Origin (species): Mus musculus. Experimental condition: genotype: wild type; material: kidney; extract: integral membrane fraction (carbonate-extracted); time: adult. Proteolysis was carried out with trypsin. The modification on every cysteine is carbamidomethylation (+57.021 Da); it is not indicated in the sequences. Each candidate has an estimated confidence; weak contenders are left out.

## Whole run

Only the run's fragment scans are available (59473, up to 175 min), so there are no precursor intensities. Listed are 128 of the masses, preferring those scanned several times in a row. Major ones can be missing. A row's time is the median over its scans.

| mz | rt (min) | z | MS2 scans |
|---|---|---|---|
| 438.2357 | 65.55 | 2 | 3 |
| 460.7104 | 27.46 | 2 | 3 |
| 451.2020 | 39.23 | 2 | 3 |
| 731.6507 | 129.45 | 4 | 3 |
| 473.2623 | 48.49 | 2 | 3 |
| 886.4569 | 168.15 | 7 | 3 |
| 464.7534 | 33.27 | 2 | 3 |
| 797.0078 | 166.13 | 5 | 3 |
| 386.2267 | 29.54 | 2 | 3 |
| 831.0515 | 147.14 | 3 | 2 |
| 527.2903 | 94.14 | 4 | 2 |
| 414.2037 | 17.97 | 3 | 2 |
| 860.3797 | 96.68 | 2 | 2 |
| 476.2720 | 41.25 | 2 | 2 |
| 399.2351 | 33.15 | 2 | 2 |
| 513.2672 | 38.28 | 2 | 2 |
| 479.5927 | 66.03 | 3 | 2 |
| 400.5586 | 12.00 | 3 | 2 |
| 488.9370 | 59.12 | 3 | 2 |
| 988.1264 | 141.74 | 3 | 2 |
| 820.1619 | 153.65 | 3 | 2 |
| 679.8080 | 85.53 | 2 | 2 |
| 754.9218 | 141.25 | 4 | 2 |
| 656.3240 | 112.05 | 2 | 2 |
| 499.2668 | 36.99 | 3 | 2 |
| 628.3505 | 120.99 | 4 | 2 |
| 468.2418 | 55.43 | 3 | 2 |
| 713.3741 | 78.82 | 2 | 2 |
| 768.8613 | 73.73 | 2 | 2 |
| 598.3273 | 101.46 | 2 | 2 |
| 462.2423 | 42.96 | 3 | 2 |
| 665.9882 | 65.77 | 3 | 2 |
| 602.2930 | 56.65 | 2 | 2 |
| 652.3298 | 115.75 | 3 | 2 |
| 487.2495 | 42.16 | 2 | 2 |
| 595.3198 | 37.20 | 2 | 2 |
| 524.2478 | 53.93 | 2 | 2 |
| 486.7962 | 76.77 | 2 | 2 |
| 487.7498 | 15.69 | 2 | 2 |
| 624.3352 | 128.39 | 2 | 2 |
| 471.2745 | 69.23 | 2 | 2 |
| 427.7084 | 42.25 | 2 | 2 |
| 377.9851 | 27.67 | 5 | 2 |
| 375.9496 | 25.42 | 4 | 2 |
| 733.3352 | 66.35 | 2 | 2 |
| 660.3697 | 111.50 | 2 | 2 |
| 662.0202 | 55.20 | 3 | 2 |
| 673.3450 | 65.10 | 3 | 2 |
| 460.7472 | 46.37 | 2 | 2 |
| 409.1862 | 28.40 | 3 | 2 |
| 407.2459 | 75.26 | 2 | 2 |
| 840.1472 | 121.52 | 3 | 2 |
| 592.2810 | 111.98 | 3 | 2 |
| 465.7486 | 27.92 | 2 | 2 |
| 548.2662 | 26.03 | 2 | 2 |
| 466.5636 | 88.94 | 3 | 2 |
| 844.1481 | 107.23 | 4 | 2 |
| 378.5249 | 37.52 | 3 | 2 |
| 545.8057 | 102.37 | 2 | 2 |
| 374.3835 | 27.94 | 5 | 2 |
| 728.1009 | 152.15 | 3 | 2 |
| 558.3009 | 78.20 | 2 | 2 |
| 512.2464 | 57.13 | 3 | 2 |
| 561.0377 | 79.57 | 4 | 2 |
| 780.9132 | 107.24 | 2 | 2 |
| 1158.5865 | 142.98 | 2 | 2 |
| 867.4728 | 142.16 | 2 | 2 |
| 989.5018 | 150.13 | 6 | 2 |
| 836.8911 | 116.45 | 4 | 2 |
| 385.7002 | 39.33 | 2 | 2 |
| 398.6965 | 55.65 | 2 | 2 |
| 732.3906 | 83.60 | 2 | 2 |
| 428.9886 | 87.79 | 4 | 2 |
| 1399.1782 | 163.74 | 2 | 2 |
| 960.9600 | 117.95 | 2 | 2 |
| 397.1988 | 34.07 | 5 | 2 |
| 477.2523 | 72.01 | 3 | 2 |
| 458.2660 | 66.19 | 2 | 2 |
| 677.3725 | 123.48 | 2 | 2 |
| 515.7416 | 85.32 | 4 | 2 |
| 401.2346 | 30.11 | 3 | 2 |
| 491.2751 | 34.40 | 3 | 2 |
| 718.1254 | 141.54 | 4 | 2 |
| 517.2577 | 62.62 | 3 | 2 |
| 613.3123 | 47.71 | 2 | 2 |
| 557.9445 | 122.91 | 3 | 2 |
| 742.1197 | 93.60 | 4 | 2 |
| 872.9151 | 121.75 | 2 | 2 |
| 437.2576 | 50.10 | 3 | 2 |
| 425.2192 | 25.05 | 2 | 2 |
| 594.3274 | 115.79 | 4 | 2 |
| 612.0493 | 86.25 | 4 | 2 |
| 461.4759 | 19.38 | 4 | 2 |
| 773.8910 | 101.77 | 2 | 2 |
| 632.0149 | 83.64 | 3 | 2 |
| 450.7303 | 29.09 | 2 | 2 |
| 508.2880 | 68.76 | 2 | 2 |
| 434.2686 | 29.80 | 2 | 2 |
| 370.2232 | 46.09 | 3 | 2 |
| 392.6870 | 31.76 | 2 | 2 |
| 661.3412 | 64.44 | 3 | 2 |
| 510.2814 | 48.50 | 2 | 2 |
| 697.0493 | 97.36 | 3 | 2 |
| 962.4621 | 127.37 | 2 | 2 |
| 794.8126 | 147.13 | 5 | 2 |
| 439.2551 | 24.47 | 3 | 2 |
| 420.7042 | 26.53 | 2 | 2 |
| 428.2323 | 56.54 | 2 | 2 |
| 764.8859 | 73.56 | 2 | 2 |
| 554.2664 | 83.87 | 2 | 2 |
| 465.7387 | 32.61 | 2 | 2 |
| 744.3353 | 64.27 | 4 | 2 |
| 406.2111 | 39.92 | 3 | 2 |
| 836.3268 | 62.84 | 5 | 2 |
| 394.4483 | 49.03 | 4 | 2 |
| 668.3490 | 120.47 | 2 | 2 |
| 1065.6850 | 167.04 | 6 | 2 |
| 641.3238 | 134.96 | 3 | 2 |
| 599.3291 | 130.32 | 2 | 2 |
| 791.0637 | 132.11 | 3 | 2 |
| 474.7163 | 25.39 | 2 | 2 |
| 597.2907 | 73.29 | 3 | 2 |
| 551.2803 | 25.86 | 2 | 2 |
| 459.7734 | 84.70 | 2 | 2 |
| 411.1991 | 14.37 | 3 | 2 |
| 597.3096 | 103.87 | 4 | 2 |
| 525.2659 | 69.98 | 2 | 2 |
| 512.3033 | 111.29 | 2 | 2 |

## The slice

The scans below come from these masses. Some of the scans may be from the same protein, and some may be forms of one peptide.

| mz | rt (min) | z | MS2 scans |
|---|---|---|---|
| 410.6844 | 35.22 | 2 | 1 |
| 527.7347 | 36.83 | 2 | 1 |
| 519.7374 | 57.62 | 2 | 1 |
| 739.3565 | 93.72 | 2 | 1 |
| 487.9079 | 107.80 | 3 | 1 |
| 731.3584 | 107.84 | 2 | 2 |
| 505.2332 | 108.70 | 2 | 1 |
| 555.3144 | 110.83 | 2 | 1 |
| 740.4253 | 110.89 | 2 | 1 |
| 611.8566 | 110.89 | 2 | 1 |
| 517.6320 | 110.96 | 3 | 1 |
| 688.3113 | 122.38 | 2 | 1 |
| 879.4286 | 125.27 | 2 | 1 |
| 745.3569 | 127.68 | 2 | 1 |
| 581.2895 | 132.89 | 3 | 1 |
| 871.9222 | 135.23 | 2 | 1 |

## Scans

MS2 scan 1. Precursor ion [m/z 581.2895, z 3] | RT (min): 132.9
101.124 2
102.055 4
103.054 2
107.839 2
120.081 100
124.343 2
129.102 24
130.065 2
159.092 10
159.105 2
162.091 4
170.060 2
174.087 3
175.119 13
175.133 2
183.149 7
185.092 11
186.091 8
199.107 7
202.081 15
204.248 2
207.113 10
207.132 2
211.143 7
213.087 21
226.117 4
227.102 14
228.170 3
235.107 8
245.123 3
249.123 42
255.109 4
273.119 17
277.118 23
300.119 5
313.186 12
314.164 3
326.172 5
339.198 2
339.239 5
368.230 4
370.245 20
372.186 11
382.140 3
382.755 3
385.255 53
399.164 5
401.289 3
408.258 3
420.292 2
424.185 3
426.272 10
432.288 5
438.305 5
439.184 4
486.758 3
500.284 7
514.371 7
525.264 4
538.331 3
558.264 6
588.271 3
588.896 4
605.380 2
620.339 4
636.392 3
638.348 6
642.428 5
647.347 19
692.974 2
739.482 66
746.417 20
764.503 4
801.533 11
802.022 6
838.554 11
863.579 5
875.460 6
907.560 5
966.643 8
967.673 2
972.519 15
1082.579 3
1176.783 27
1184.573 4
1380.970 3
Labelled peaks:
102.055	imm(E)
120.081	imm(F)
159.092	imm(W)
174.087	a2
175.119	y1
202.081	b2
245.123	a3
255.109	b3-H2O
273.119	b3
326.172	internal PEV
368.230	y3-NH3
372.186	b4
385.255	y3
399.164	internal WPD
439.184	internal PDPE
486.758	y8²⁺
500.284	y4
558.264	b5
647.347	y5
746.417	y6
875.460	y7
972.519	y8
Best candidate: NSAVWPDPEVFDPLR (confident)
Source protein: Cytochrome P450 4B1 (Cyp4b1, Q64462)
Probable second peptide in the scan: FEFSPDPSKIPIKVPQLILR/4 at m/z 581.84, with b2 277.118, b3 424.185, y4 514.371, y5 642.428, y6 739.482, y8 966.643, y10 1176.783

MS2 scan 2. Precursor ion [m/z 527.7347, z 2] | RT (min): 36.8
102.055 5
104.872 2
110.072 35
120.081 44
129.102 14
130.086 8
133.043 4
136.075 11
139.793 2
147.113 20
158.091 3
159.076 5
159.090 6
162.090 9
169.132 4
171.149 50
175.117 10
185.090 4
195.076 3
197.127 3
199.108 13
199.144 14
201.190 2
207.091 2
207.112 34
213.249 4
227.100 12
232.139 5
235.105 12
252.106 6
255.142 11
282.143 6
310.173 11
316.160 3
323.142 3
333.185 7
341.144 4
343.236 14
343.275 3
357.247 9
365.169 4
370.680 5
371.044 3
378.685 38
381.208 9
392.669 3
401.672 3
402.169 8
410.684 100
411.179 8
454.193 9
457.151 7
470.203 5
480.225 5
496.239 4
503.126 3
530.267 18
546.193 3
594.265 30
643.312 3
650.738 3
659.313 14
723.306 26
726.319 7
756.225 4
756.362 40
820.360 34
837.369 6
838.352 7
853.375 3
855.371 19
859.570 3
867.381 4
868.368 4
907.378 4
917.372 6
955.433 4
Labelled peaks:
102.055	imm(E)
120.081	imm(F)
158.091	y1-NH3
175.117	y1
207.112	a2
232.139	y2
235.105	b2
316.160	y3-NH3
333.185	y3
341.144	internal PEN
378.685	y7-CH4SO²⁺
401.672	y7-H2O²⁺
402.169	y7-NH3²⁺
410.684	y7²⁺
454.193	y8²⁺
480.225	y4
530.267	y5-CH4SO
594.265	y5
723.306	y6
756.362	y7-CH4SO
820.360	y7
907.378	y8
Best candidate: FSPENM(ox)TGR (confident)
Source protein: Cytochrome P450 4B1 (Cyp4b1, Q64462)

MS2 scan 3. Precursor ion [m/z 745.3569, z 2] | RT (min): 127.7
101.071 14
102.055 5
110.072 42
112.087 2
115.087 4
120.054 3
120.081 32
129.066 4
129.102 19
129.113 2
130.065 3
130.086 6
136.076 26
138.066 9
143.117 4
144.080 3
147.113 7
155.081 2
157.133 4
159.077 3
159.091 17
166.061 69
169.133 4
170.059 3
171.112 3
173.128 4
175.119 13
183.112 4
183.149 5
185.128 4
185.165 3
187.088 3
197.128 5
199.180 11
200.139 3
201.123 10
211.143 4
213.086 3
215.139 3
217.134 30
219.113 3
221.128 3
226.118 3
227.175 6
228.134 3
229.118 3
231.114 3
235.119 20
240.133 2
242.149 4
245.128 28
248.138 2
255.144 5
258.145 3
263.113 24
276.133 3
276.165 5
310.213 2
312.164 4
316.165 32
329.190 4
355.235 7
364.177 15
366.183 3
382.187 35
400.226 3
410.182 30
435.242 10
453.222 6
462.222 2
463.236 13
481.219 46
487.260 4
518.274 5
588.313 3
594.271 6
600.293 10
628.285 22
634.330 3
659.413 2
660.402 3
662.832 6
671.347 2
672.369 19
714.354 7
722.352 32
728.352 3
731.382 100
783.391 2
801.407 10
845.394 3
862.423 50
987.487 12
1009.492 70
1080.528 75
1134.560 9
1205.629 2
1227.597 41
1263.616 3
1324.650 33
Labelled peaks:
101.071	internal AG-CO
110.072	imm(H)
112.087	imm(R-NH3)
120.081	imm(F)
129.066	internal AG
129.113	imm(R)
138.066	a1
155.081	internal GP
159.077	internal SA
166.061	b1
175.119	y1
217.134	internal PF-CO
219.113	internal FA
226.118	internal AGP
235.119	a2
245.128	internal PF
255.144	y2-NH3
263.113	b2
312.164	y3-NH3
316.165	internal PFA
329.190	y3
366.183	internal FAF
382.187	a3
400.226	y4
410.182	b3
453.222	a4
463.236	internal PFAF
481.219	b4
487.260	y5
594.271	internal PFAFM
600.293	a5
628.285	b5
634.330	y6
662.832	y12²⁺
714.354	y7-NH3
731.382	y7
845.394	y8-NH3
862.423	y8
1009.492	y9
1080.528	y10
1227.597	y11
1324.650	y12
Best candidate: (fo)-HPFAFMPFSAGPR (probable)
Source protein: Cytochrome P450 4B1 (Cyp4b1, Q64462)

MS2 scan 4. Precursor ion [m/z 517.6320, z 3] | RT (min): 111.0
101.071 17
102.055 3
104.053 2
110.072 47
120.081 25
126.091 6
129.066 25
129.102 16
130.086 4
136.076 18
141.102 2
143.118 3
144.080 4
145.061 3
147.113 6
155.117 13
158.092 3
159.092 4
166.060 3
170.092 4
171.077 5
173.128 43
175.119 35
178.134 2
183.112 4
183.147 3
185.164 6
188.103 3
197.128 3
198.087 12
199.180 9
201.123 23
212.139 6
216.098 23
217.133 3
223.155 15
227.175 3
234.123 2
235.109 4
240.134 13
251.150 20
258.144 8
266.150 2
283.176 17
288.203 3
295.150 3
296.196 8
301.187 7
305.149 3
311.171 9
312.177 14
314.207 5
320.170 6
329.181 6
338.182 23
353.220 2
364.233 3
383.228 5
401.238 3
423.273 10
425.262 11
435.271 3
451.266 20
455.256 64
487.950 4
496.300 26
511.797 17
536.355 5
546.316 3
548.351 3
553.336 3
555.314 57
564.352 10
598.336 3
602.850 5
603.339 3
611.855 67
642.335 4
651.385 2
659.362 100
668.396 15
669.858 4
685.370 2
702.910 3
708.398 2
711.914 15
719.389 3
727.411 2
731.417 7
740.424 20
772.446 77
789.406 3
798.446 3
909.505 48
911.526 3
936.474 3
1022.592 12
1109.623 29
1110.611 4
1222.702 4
Labelled peaks:
101.071	a2
110.072	imm(H)
129.066	b2
136.076	imm(Y)
145.061	internal GS
158.092	y1-NH3
173.128	internal SL-CO
175.119	y1
183.112	internal SL-H2O
188.103	a3
198.087	b3-H2O
199.180	internal LI-CO
201.123	internal SL
216.098	b3
223.155	internal LH-CO
227.175	internal LI
235.109	internal YA
240.134	internal GSL-H2O
251.150	internal LH
258.144	internal GSL
295.150	y2-NH3
296.196	internal SLI-H2O
301.187	a4
311.171	b4-H2O
312.177	y2
314.207	internal SLI
320.170	internal SLH-H2O
329.181	b4
338.182	internal SLH
364.233	internal LHI
401.238	internal SLIS
425.262	y3
451.266	internal ISLH
455.256	y7²⁺
496.300	y4
511.797	y8²⁺
555.314	y9²⁺
602.850	y10-H2O²⁺
603.339	y10-NH3²⁺
611.855	y10²⁺
642.335	y5-NH3
659.362	y5
668.396	y11²⁺
702.910	y12-H2O²⁺
711.914	y12²⁺
731.417	y13-H2O²⁺
740.424	y13²⁺
772.446	y6
909.505	y7
1022.592	y8
1109.623	y9
1222.702	y10
Best candidate: AGSLISLHIYALHR (confident)
Source protein: Cytochrome P450 4B1 (Cyp4b1, Q64462)

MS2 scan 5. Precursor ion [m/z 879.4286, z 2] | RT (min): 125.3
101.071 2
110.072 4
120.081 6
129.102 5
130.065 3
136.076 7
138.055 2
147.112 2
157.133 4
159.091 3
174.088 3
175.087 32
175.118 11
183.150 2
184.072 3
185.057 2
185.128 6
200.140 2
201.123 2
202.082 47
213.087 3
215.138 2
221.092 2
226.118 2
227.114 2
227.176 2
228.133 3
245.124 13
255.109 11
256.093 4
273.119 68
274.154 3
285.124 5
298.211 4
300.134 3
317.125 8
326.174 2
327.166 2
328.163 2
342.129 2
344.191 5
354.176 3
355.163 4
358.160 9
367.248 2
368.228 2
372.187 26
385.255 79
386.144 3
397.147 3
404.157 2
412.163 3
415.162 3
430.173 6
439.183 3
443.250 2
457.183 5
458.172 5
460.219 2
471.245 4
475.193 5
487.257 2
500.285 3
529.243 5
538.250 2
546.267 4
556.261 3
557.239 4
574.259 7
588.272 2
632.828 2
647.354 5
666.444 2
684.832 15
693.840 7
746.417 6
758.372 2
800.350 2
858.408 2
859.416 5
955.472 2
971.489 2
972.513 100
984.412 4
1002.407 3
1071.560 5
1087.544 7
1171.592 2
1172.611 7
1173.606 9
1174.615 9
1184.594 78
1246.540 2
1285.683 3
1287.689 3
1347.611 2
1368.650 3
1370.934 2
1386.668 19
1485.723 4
Relative to scan 1, the neutral mass is about 16.00 Da heavier. Shared peaks include scan 1's b3, b4, y1, y3, y4, y5, y6 and y8. Moved by the same mass: scan 1's b5 to 574.259.
Labelled peaks:
120.081	imm(F)
159.091	imm(W)
174.088	a2
175.118	y1
184.072	b2-H2O
185.057	b2-NH3
202.082	b2
213.087	internal PD
245.124	a3
255.109	b3-H2O
256.093	b3-NH3
273.119	b3
300.134	internal W(ox)P
342.129	internal DPE
344.191	a4
354.176	b4-H2O
355.163	b4-NH3
368.228	y3-NH3
372.187	b4
385.255	y3
415.162	internal W(ox)PD
439.183	internal PDPE
460.219	internal SAVW(ox)
500.285	y4
538.250	internal PDPEV
546.267	a5
557.239	b5-NH3
574.259	b5
647.354	y5
684.832	y11-H2O²⁺
693.840	y11²⁺
746.417	y6
972.513	y8
1087.544	y9
1184.594	y10
1368.650	y11-H2O
1386.668	y11
1485.723	y12
Best candidate: NSAVW(ox)PDPEVFDPLR (probable)
Source protein: Cytochrome P450 4B1 (Cyp4b1, Q64462)

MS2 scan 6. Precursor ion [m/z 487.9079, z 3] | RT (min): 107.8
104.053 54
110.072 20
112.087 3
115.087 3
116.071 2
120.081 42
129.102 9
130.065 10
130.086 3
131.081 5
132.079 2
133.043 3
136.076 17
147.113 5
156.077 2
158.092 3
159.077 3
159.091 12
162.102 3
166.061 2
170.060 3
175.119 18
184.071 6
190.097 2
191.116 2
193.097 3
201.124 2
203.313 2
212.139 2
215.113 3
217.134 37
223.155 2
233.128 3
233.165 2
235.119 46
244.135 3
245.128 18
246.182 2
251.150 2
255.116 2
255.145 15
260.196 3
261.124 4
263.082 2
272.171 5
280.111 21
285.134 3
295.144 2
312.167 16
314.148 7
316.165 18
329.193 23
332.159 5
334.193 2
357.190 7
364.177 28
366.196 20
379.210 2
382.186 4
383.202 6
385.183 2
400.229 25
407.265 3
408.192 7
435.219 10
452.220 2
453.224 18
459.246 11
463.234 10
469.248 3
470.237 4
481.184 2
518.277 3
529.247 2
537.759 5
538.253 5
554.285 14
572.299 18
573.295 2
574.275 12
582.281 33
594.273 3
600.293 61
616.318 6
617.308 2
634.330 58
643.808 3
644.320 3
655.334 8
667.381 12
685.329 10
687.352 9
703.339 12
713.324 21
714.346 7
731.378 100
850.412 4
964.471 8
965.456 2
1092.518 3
Relative to scan 3, this peptide measures about 28.00 Da lighter. Shared peaks include that scan's y1, y3, y4, y6 and y7. Shifted by that mass: scan 3's b2 to 235.119, b3 to 382.186, b4 to 453.224, b5 to 600.293.
Labelled peaks:
104.053	imm(M)
110.072	imm(H)
112.087	imm(R-NH3)
120.081	imm(F)
131.081	internal SA-CO
158.092	y1-NH3
159.077	internal SA
175.119	y1
217.134	internal PF-CO
235.119	b2
244.135	y5²⁺
245.128	internal PF
255.145	y2-NH3
272.171	y2
312.167	y3-NH3
314.148	internal PFS-H2O
316.165	internal PFA
329.193	y3
332.159	internal PFS
357.190	y7-H2O²⁺
364.177	b3-H2O
366.196	y7²⁺
382.186	b3
383.202	y4-NH3
400.229	y4
453.224	b4
463.234	internal PFAF
469.248	y5-H2O
470.237	y5-NH3
572.299	a5
582.281	b5-H2O
594.273	internal PFAFM
600.293	b5
616.318	y6-H2O
617.308	y6-NH3
634.330	y6
713.324	b6-H2O
731.378	y7
Best candidate: HPFAFMPFSAGPR (confident)
Source protein: Cytochrome P450 4B1 (Cyp4b1, Q64462)

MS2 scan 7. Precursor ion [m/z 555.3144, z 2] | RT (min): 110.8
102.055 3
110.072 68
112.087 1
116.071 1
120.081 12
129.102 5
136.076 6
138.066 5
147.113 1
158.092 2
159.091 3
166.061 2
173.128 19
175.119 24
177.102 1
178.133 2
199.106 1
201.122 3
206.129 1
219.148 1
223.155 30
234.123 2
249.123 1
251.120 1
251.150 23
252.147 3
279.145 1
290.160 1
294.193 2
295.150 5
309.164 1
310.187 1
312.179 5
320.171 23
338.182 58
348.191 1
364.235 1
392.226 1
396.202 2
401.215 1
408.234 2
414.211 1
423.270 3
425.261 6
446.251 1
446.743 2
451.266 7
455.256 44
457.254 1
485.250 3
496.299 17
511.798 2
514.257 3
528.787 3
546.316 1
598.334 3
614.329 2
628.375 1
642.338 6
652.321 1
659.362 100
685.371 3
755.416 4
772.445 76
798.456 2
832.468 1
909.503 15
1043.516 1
Relative to scan 4, the neutral mass is about 441.26 Da lighter. The peaks in common include that scan's y2, y3, y4, y5, y6, y7, y7²⁺ and y8²⁺.
Labelled peaks:
110.072	imm(H)
112.087	imm(R-NH3)
136.076	imm(Y)
158.092	y1-NH3
173.128	a2
175.119	y1
201.122	b2
223.155	internal LH-CO
251.150	internal LH
295.150	y2-NH3
310.187	a3
312.179	y2
320.171	b3-H2O
338.182	b3
348.191	internal IYA
364.235	internal LHI
408.234	y3-NH3
414.211	internal HIY
423.270	a4
425.261	y3
446.743	y7-NH3²⁺
451.266	b4
455.256	y7²⁺
485.250	internal HIYA
496.299	y4
511.798	y8²⁺
614.329	b5
642.338	y5-NH3
659.362	y5
685.371	b6
755.416	y6-NH3
772.445	y6
798.456	b7
909.503	y7
Best candidate: SLHIYALHR (confident)
Source protein: Cytochrome P450 4B1 (Cyp4b1, Q64462)

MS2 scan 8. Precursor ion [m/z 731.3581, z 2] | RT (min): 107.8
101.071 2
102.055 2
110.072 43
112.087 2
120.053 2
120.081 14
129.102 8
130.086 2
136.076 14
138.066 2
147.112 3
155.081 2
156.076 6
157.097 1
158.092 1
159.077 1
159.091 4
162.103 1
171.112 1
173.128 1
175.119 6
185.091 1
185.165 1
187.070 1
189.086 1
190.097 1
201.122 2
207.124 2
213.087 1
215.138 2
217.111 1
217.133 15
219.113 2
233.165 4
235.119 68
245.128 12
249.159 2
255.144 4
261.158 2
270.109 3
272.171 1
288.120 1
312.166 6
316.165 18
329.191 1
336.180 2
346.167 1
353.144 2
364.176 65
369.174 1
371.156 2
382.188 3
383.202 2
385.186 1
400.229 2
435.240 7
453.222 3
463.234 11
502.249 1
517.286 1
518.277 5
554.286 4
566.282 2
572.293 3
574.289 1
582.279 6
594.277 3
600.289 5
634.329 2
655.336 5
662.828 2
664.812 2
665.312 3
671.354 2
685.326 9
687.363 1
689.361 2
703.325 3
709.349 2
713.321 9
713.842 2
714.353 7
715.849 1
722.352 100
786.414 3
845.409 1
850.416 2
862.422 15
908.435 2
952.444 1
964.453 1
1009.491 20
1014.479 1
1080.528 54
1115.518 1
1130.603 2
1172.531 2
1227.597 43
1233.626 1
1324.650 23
Same neutral mass as scan 6, in a different charge state and at about the same time. Recurring here: that scan's b3, b4, b5, y1, y2, y3, y4 and y6.
Labelled peaks:
110.072	imm(H)
112.087	imm(R-NH3)
120.081	imm(F)
155.081	internal GP
158.092	y1-NH3
159.077	internal SA
175.119	y1
207.124	a2
217.111	b2-H2O
217.133	internal PF-CO
219.113	internal FA
235.119	b2
245.128	internal PF
255.144	y2-NH3
272.171	y2
312.166	y3-NH3
316.165	internal PFA
329.191	y3
364.176	b3-H2O
382.188	b3
383.202	y4-NH3
400.229	y4
453.222	b4
463.234	internal PFAF
572.293	a5
582.279	b5-H2O
594.277	internal PFAFM
600.289	b5
634.329	y6
662.828	y12²⁺
713.321	b6-H2O
714.353	y7-NH3
722.352	prec-H2O²⁺
862.422	y8
1009.491	y9
1080.528	y10
1115.518	b10-H2O
1172.531	b11-H2O
1227.597	y11
1324.650	y12
Best candidate: HPFAFMPFSAGPR (confident)
Source protein: Cytochrome P450 4B1 (Cyp4b1, Q64462)

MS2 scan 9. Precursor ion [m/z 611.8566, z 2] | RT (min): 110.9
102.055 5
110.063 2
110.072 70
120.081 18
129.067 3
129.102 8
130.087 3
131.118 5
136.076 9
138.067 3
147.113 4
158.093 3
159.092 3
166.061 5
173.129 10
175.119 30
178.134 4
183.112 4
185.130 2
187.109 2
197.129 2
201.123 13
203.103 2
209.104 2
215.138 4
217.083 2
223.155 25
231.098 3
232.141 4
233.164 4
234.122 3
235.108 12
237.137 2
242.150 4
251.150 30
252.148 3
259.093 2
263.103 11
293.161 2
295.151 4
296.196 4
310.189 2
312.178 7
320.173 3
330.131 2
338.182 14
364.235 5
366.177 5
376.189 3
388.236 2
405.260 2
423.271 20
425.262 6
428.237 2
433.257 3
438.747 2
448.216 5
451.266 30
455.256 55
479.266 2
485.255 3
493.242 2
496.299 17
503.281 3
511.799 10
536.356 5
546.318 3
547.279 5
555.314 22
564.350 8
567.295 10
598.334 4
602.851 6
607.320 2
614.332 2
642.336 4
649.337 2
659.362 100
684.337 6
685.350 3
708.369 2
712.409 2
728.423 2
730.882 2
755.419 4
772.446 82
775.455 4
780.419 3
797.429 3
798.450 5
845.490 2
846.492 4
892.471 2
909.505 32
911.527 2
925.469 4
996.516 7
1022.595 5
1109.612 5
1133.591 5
Compared with scan 7, the neutral mass is about 113.08 Da heavier. The peaks in common include that scan's y2, y3, y4, y5, y6, y7, y7²⁺ and y8²⁺. Shifted by that mass: scan 7's b3 to 451.266 (b4 here), b4 to 564.350 (b5 here), b6 to 798.450 (b7 here), b7 to 911.527 (b8 here).
Labelled peaks:
110.072	imm(H)
136.076	imm(Y)
158.093	y1-NH3
173.129	a2
175.119	y1
183.112	b2-H2O
185.130	internal AL
201.123	b2
223.155	internal LH-CO
235.108	internal YA
251.150	internal LH
295.151	y2-NH3
296.196	b3-H2O
312.178	y2
320.173	internal SLH-H2O
338.182	internal SLH
364.235	internal LHI
423.271	a4
425.262	y3
433.257	b4-H2O
451.266	b4
455.256	y7²⁺
496.299	y4
503.281	y8-NH3²⁺
511.799	y8²⁺
536.356	a5
555.314	y9²⁺
564.350	b5
602.851	prec-H2O²⁺
642.336	y5-NH3
659.362	y5
755.419	y6-NH3
772.446	y6
798.450	b7
892.471	y7-NH3
909.505	y7
911.527	b8
1022.595	y8
1109.612	y9
Best candidate: ISLHIYALHR (confident)
Source protein: Cytochrome P450 4B1 (Cyp4b1, Q64462)

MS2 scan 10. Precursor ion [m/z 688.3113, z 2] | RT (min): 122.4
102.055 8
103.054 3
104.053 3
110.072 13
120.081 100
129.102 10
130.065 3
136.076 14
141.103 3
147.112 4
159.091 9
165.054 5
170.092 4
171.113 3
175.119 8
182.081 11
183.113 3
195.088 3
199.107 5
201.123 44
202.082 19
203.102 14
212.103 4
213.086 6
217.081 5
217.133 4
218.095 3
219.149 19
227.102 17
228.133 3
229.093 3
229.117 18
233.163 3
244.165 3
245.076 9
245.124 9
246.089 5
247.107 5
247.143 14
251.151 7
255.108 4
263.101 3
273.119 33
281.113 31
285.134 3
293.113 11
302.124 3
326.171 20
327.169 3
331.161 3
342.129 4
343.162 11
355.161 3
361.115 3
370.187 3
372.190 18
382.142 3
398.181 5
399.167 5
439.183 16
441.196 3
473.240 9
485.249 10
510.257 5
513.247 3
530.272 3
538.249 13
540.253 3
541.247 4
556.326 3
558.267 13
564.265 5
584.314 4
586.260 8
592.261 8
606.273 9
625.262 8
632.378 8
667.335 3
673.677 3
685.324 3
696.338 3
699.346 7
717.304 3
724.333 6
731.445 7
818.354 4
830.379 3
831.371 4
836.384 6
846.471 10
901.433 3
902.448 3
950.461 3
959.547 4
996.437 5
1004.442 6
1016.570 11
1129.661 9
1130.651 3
Against scan 1, this peptide measures about 366.24 Da lighter. The peaks in common include scan 1's b2, b3, b4 and b5. Moved by the same mass: that scan's y5 to 281.113 (y2 here), y8 to 606.273 (y5 here).
Labelled peaks:
102.055	imm(E)
120.081	imm(F)
159.091	imm(W)
202.082	b2
245.124	a3
255.108	b3-H2O
263.101	y2-H2O
273.119	b3
281.113	y2
326.171	internal PEV
342.129	internal DPE
355.161	b4-NH3
372.190	b4
399.167	internal WPD
439.183	internal PDPE
441.196	internal DPEV
473.240	internal PEVF
530.272	a5
538.249	internal PDPEV
540.253	b5-H2O
541.247	b5-NH3
558.267	b5
606.273	y5
685.324	internal PDPEVF
818.354	y7
996.437	b9
1004.442	y8
Best candidate: NSAVWPDPEVFD (confident)
Source protein: Cytochrome P450 4B1 (Cyp4b1, Q64462)

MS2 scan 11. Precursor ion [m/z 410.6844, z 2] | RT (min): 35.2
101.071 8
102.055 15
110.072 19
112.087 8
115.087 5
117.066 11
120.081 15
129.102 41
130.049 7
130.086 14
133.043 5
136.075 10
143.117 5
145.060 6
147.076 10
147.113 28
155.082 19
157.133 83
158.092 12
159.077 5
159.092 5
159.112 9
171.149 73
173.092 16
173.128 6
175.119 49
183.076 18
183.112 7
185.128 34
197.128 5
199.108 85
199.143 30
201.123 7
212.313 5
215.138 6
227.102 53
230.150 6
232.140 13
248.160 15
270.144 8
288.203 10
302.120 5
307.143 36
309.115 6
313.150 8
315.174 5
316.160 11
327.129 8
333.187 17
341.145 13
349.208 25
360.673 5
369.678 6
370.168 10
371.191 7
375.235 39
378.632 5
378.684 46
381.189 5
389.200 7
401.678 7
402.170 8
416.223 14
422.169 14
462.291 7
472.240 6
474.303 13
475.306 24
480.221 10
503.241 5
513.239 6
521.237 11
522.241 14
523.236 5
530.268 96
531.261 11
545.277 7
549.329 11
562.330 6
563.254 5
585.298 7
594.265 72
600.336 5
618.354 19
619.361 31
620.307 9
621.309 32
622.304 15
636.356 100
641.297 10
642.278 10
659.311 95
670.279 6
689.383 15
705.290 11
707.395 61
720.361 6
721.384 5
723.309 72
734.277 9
Against scan 2, the neutral mass is about 234.10 Da lighter. The peaks in common include scan 2's y1, y2, y3, y4, y5 and y6.
Labelled peaks:
102.055	imm(E)
112.087	imm(R-NH3)
158.092	y1-NH3
175.119	y1
199.108	a2
227.102	b2
232.140	y2
313.150	a3
315.174	y3-H2O
316.160	y3-NH3
333.187	y3
341.145	b3
378.684	prec-CH4SO²⁺
401.678	prec-H2O²⁺
402.170	prec-NH3²⁺
416.223	y4-CH4SO
480.221	y4
530.268	y5-CH4SO
594.265	y5
659.311	y6-CH4SO
705.290	y6-H2O
723.309	y6
Best candidate: PENM(ox)TGR (confident)
Source protein: Cytochrome P450 4B1 (Cyp4b1, Q64462)

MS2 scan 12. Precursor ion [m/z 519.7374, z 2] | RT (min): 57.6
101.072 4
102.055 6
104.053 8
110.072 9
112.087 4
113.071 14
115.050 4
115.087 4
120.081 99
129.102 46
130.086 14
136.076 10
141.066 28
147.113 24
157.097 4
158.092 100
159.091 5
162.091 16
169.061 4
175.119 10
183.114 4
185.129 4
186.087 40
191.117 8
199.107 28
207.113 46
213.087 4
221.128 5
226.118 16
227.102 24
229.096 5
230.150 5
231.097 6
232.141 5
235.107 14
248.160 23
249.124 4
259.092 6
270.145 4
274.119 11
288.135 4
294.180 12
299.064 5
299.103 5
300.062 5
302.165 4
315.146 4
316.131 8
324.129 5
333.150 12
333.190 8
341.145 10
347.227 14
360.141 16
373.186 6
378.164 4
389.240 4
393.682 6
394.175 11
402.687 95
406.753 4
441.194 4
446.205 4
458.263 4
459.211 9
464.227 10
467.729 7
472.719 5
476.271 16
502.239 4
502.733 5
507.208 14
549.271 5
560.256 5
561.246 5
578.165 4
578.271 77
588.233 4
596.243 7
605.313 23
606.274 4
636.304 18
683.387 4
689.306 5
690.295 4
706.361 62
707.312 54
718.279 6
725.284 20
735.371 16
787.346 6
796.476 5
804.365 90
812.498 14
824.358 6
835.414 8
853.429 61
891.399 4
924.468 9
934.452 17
Compared with scan 2, this peptide measures about 15.99 Da lighter. The peaks in common include that scan's b2, y1, y2 and y3. Moved by the same mass, divided by the ion's charge: scan 2's y4 to 464.227, y5 to 578.271, y6 to 707.312, y7 to 804.365, y7²⁺ to 402.687.
Labelled peaks:
102.055	imm(E)
104.053	imm(M)
112.087	imm(R-NH3)
120.081	imm(F)
158.092	y1-NH3
175.119	y1
199.107	internal PE-CO
207.113	a2
227.102	internal PE
232.141	y2
235.107	b2
333.190	y3
341.145	internal PEN
393.682	y7-H2O²⁺
394.175	y7-NH3²⁺
402.687	y7²⁺
446.205	y8²⁺
464.227	y4
560.256	y5-H2O
561.246	y5-NH3
578.271	y5
689.306	y6-H2O
690.295	y6-NH3
707.312	y6
787.346	y7-NH3
804.365	y7
891.399	y8
Best candidate: FSPENMTGR (confident)
Source protein: Cytochrome P450 4B1 (Cyp4b1, Q64462)
Probable second peptide in the scan: NAFTEEVTK/2 at m/z 519.76, with y1 147.113, b2 186.087, y2 248.160, y3 347.227, y4 476.271, y5 605.313, y6 706.361, y7 853.429, y8 924.468

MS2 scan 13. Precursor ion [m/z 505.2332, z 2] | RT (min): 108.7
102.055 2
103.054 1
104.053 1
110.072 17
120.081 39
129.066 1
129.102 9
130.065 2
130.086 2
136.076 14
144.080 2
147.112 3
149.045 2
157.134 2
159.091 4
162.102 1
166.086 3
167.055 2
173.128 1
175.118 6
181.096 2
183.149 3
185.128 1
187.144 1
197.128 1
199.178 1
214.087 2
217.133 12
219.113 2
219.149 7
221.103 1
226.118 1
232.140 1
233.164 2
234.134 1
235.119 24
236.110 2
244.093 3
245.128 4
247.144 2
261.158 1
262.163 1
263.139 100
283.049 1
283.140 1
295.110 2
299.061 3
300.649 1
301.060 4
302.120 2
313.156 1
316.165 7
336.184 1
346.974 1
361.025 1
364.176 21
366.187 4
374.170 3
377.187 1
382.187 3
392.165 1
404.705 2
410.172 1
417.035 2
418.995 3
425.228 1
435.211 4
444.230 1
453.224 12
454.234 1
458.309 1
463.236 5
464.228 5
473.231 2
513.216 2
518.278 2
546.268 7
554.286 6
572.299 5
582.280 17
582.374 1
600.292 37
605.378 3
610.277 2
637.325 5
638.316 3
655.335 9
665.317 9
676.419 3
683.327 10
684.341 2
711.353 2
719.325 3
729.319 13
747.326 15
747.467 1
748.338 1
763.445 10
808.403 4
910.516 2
Relative to scan 8, the neutral mass is about 452.25 Da lighter. The peaks in common include that scan's b2, b3, b4 and b5. Moved by the same mass: scan 8's y8 to 410.172 (y3 here).
Labelled peaks:
104.053	imm(M)
110.072	imm(H)
120.081	imm(F)
166.086	y1
219.113	internal FA
235.119	b2
245.128	y2-H2O
263.139	y2
295.110	internal FM(ox)
300.649	b5²⁺
316.165	internal PFA
364.176	b3-H2O
374.170	b6²⁺
382.187	b3
392.165	y3-H2O
410.172	y3
425.228	a4
435.211	b4-H2O
453.224	b4
463.236	internal PFAF
473.231	prec-CH4SO²⁺
513.216	internal FAFM(ox)
572.299	a5
582.280	b5-H2O
600.292	b5
683.327	b6-CH4SO
711.353	y6-CH4SO
729.319	b6-H2O
747.326	b6
808.403	y7-CH4SO
Best candidate: HPFAFM(ox)PF (confident)
Source protein: Cytochrome P450 4B1 (Cyp4b1, Q64462)

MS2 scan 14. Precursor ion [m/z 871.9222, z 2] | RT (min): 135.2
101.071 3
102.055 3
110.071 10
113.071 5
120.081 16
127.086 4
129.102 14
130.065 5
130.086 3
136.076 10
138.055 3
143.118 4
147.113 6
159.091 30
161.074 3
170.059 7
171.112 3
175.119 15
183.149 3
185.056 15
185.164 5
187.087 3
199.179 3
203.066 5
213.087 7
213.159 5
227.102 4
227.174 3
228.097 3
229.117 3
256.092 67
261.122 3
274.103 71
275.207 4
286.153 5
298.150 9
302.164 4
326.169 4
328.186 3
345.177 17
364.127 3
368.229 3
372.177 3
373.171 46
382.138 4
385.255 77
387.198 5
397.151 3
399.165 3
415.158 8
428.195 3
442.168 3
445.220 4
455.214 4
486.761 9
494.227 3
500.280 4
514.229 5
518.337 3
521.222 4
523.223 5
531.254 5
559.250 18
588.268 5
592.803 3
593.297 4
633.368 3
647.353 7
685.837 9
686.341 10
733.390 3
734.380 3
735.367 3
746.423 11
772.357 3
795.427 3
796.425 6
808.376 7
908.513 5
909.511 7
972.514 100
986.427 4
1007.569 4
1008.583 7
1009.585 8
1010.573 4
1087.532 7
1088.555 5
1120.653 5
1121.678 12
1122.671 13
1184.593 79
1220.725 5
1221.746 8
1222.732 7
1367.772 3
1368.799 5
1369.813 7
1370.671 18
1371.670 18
Against scan 1, this peptide measures about 0.98 Da heavier. The peaks in common include scan 1's y1, y3, y4, y5, y6, y8 and y8²⁺. Moved by the same mass: scan 1's b2 to 203.066, b3 to 274.103, b4 to 373.171, b5 to 559.250.
Labelled peaks:
102.055	imm(E)
120.081	imm(F)
143.118	internal AV-CO
159.091	imm(W)
171.112	internal AV
175.119	y1
185.056	b2-H2O
203.066	b2
213.087	internal PD
227.102	internal PE
229.117	internal EV
256.092	b3-H2O
274.103	b3
286.153	internal VW
326.169	internal PEV
345.177	a4
368.229	y3-NH3
373.171	b4
385.255	y3
399.165	internal WPD
486.761	y8²⁺
500.280	y4
531.254	a5
559.250	b5
588.268	internal PEVFD
592.803	y10²⁺
647.353	y5
685.837	y11²⁺
686.341	y11²⁺ M+1
735.367	y12²⁺
746.423	y6
972.514	y8
1087.532	y9
1184.593	y10
1370.671	y11
1371.670	y11 M+1
Best candidate: N(deam)SAVWPDPEVFDPLR (confident)
Source protein: Cytochrome P450 4B1 (Cyp4b1, Q64462)

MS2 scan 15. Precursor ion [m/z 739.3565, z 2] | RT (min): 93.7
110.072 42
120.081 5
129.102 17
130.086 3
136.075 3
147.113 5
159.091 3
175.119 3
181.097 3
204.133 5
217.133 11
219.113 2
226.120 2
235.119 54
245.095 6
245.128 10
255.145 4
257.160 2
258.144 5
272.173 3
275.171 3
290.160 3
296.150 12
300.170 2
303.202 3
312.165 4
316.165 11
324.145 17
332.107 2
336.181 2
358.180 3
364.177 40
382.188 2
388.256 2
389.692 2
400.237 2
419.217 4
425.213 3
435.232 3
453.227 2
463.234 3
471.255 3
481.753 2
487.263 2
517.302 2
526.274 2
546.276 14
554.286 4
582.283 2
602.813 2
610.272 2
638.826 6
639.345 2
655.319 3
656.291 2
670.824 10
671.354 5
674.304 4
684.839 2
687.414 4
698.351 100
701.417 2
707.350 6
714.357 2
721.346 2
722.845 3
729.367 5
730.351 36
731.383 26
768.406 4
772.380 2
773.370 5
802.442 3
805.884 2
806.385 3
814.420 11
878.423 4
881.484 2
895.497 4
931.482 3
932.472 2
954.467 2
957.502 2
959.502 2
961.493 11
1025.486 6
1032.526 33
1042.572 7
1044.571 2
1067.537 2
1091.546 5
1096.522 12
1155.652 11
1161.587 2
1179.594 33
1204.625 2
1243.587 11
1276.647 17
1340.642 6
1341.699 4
Relative to scan 6, this peptide measures about 16.00 Da heavier. The peaks in common include that scan's b2, b3, b4, y1, y2, y4 and y7.
Labelled peaks:
110.072	imm(H)
120.081	imm(F)
175.119	y1
226.120	internal AGP
235.119	b2
255.145	y2-NH3
272.173	y2
312.165	y3-NH3
316.165	internal PFA
364.177	b3-H2O
382.188	b3
400.237	y4
453.227	b4
463.234	internal PFAF
487.263	y5
582.283	b5-H2O
610.272	internal PFAFM(ox)
638.826	y12-CH4SO²⁺
670.824	y12²⁺
714.357	y7-NH3
730.351	prec-H2O²⁺
731.383	y7
814.420	y8-CH4SO
878.423	y8
961.493	y9-CH4SO
1025.486	y9
1032.526	y10-CH4SO
1096.522	y10
1179.594	y11-CH4SO
1243.587	y11
1276.647	y12-CH4SO
1340.642	y12
Best candidate: HPFAFM(ox)PFSAGPR (confident)
Source protein: Cytochrome P450 4B1 (Cyp4b1, Q64462)
Probable second peptide in the scan: HWLFGHALEIQK/2 at m/z 739.90, with y1 147.113, y2 275.171, b2 324.145, y3 388.256, y6 701.417, y8 895.497, y9 1042.572, b9 1091.546, y10 1155.652, b10 1204.625

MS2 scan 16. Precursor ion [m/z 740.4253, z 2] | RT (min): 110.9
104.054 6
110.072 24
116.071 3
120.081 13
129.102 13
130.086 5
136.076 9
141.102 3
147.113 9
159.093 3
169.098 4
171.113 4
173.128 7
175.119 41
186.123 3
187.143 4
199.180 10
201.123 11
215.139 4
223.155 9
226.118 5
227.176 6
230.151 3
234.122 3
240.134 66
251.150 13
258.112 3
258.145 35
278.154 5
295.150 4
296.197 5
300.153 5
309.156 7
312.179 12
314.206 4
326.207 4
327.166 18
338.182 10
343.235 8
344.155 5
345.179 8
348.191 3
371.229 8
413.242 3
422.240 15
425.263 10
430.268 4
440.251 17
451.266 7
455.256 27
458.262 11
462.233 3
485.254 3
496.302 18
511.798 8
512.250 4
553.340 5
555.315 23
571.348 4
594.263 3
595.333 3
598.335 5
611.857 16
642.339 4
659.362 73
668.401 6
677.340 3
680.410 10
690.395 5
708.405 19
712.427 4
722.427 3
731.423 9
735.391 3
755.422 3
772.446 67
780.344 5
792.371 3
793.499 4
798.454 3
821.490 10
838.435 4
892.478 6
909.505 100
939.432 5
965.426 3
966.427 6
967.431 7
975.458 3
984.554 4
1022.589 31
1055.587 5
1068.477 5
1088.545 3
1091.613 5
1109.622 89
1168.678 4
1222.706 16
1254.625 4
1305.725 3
Relative to scan 4, this peptide measures about 71.04 Da lighter. The peaks in common include scan 4's y7²⁺, y8, y8²⁺, y9, y9²⁺, y10, y10²⁺ and y11²⁺. Moved by the same mass: scan 4's b4 to 258.145 (b3 here).
Labelled peaks:
110.072	imm(H)
136.076	imm(Y)
173.128	internal SL-CO
175.119	y1
199.180	internal LI-CO
201.123	internal SL
223.155	internal LH-CO
227.176	internal LI
230.151	a3
240.134	b3-H2O
251.150	internal LH
258.145	b3
295.150	y2-NH3
296.197	internal SLI-H2O
312.179	y2
314.206	internal SLI
338.182	internal SLH
343.235	a4
348.191	internal IYA
371.229	b4
425.263	y3
430.268	a5
440.251	b5-H2O
451.266	internal ISLH
455.256	y7²⁺
458.262	b5
485.254	internal HIYA
496.302	y4
511.798	y8²⁺
553.340	b6-H2O
555.315	y9²⁺
571.348	b6
611.857	y10²⁺
642.339	y5-NH3
659.362	y5
668.401	y11²⁺
680.410	a7
690.395	b7-H2O
708.405	b7
731.423	prec-H2O²⁺
755.422	y6-NH3
772.446	y6
821.490	b8
892.478	y7-NH3
909.505	y7
984.554	b9
1022.589	y8
1055.587	b10
1091.613	y9-H2O
1109.622	y9
1168.678	b11
1222.706	y10
1305.725	b12
Best candidate: GSLISLHIYALHR (confident)
Source protein: Cytochrome P450 4B1 (Cyp4b1, Q64462)

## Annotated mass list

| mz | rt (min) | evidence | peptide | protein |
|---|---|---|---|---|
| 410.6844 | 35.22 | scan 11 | PENM(ox)TGR | Cyp4b1 |
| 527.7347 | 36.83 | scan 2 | FSPENM(ox)TGR | Cyp4b1 |
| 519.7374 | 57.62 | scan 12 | FSPENMTGR | Cyp4b1 |
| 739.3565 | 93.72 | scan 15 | HPFAFM(ox)PFSAGPR | Cyp4b1 |
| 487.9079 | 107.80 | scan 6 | HPFAFMPFSAGPR | Cyp4b1 |
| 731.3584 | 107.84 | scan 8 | HPFAFMPFSAGPR | Cyp4b1 |
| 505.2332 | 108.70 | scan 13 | HPFAFM(ox)PF | Cyp4b1 |
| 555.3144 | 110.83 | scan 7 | SLHIYALHR | Cyp4b1 |
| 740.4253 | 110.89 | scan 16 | GSLISLHIYALHR | Cyp4b1 |
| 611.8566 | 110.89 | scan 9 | ISLHIYALHR | Cyp4b1 |
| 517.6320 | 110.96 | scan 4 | AGSLISLHIYALHR | Cyp4b1 |
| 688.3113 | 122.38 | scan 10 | NSAVWPDPEVFD | Cyp4b1 |
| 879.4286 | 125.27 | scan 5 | NSAVW(ox)PDPEVFDPLR | Cyp4b1 |
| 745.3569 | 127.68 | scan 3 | (fo)-HPFAFMPFSAGPR | Cyp4b1 |
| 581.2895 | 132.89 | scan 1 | NSAVWPDPEVFDPLR | Cyp4b1 |
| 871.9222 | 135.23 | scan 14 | N(deam)SAVWPDPEVFDPLR | Cyp4b1 |

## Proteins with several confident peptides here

- Scans 1, 2, 3, 4, 5, 6, 7, 8, 9, 10, 11, 12, 13, 14, 15 and 16: 10 peptides of Cytochrome P450 4B1 (Cyp4b1, Q64462). These scans cover residues 401-451 of its 511 residues.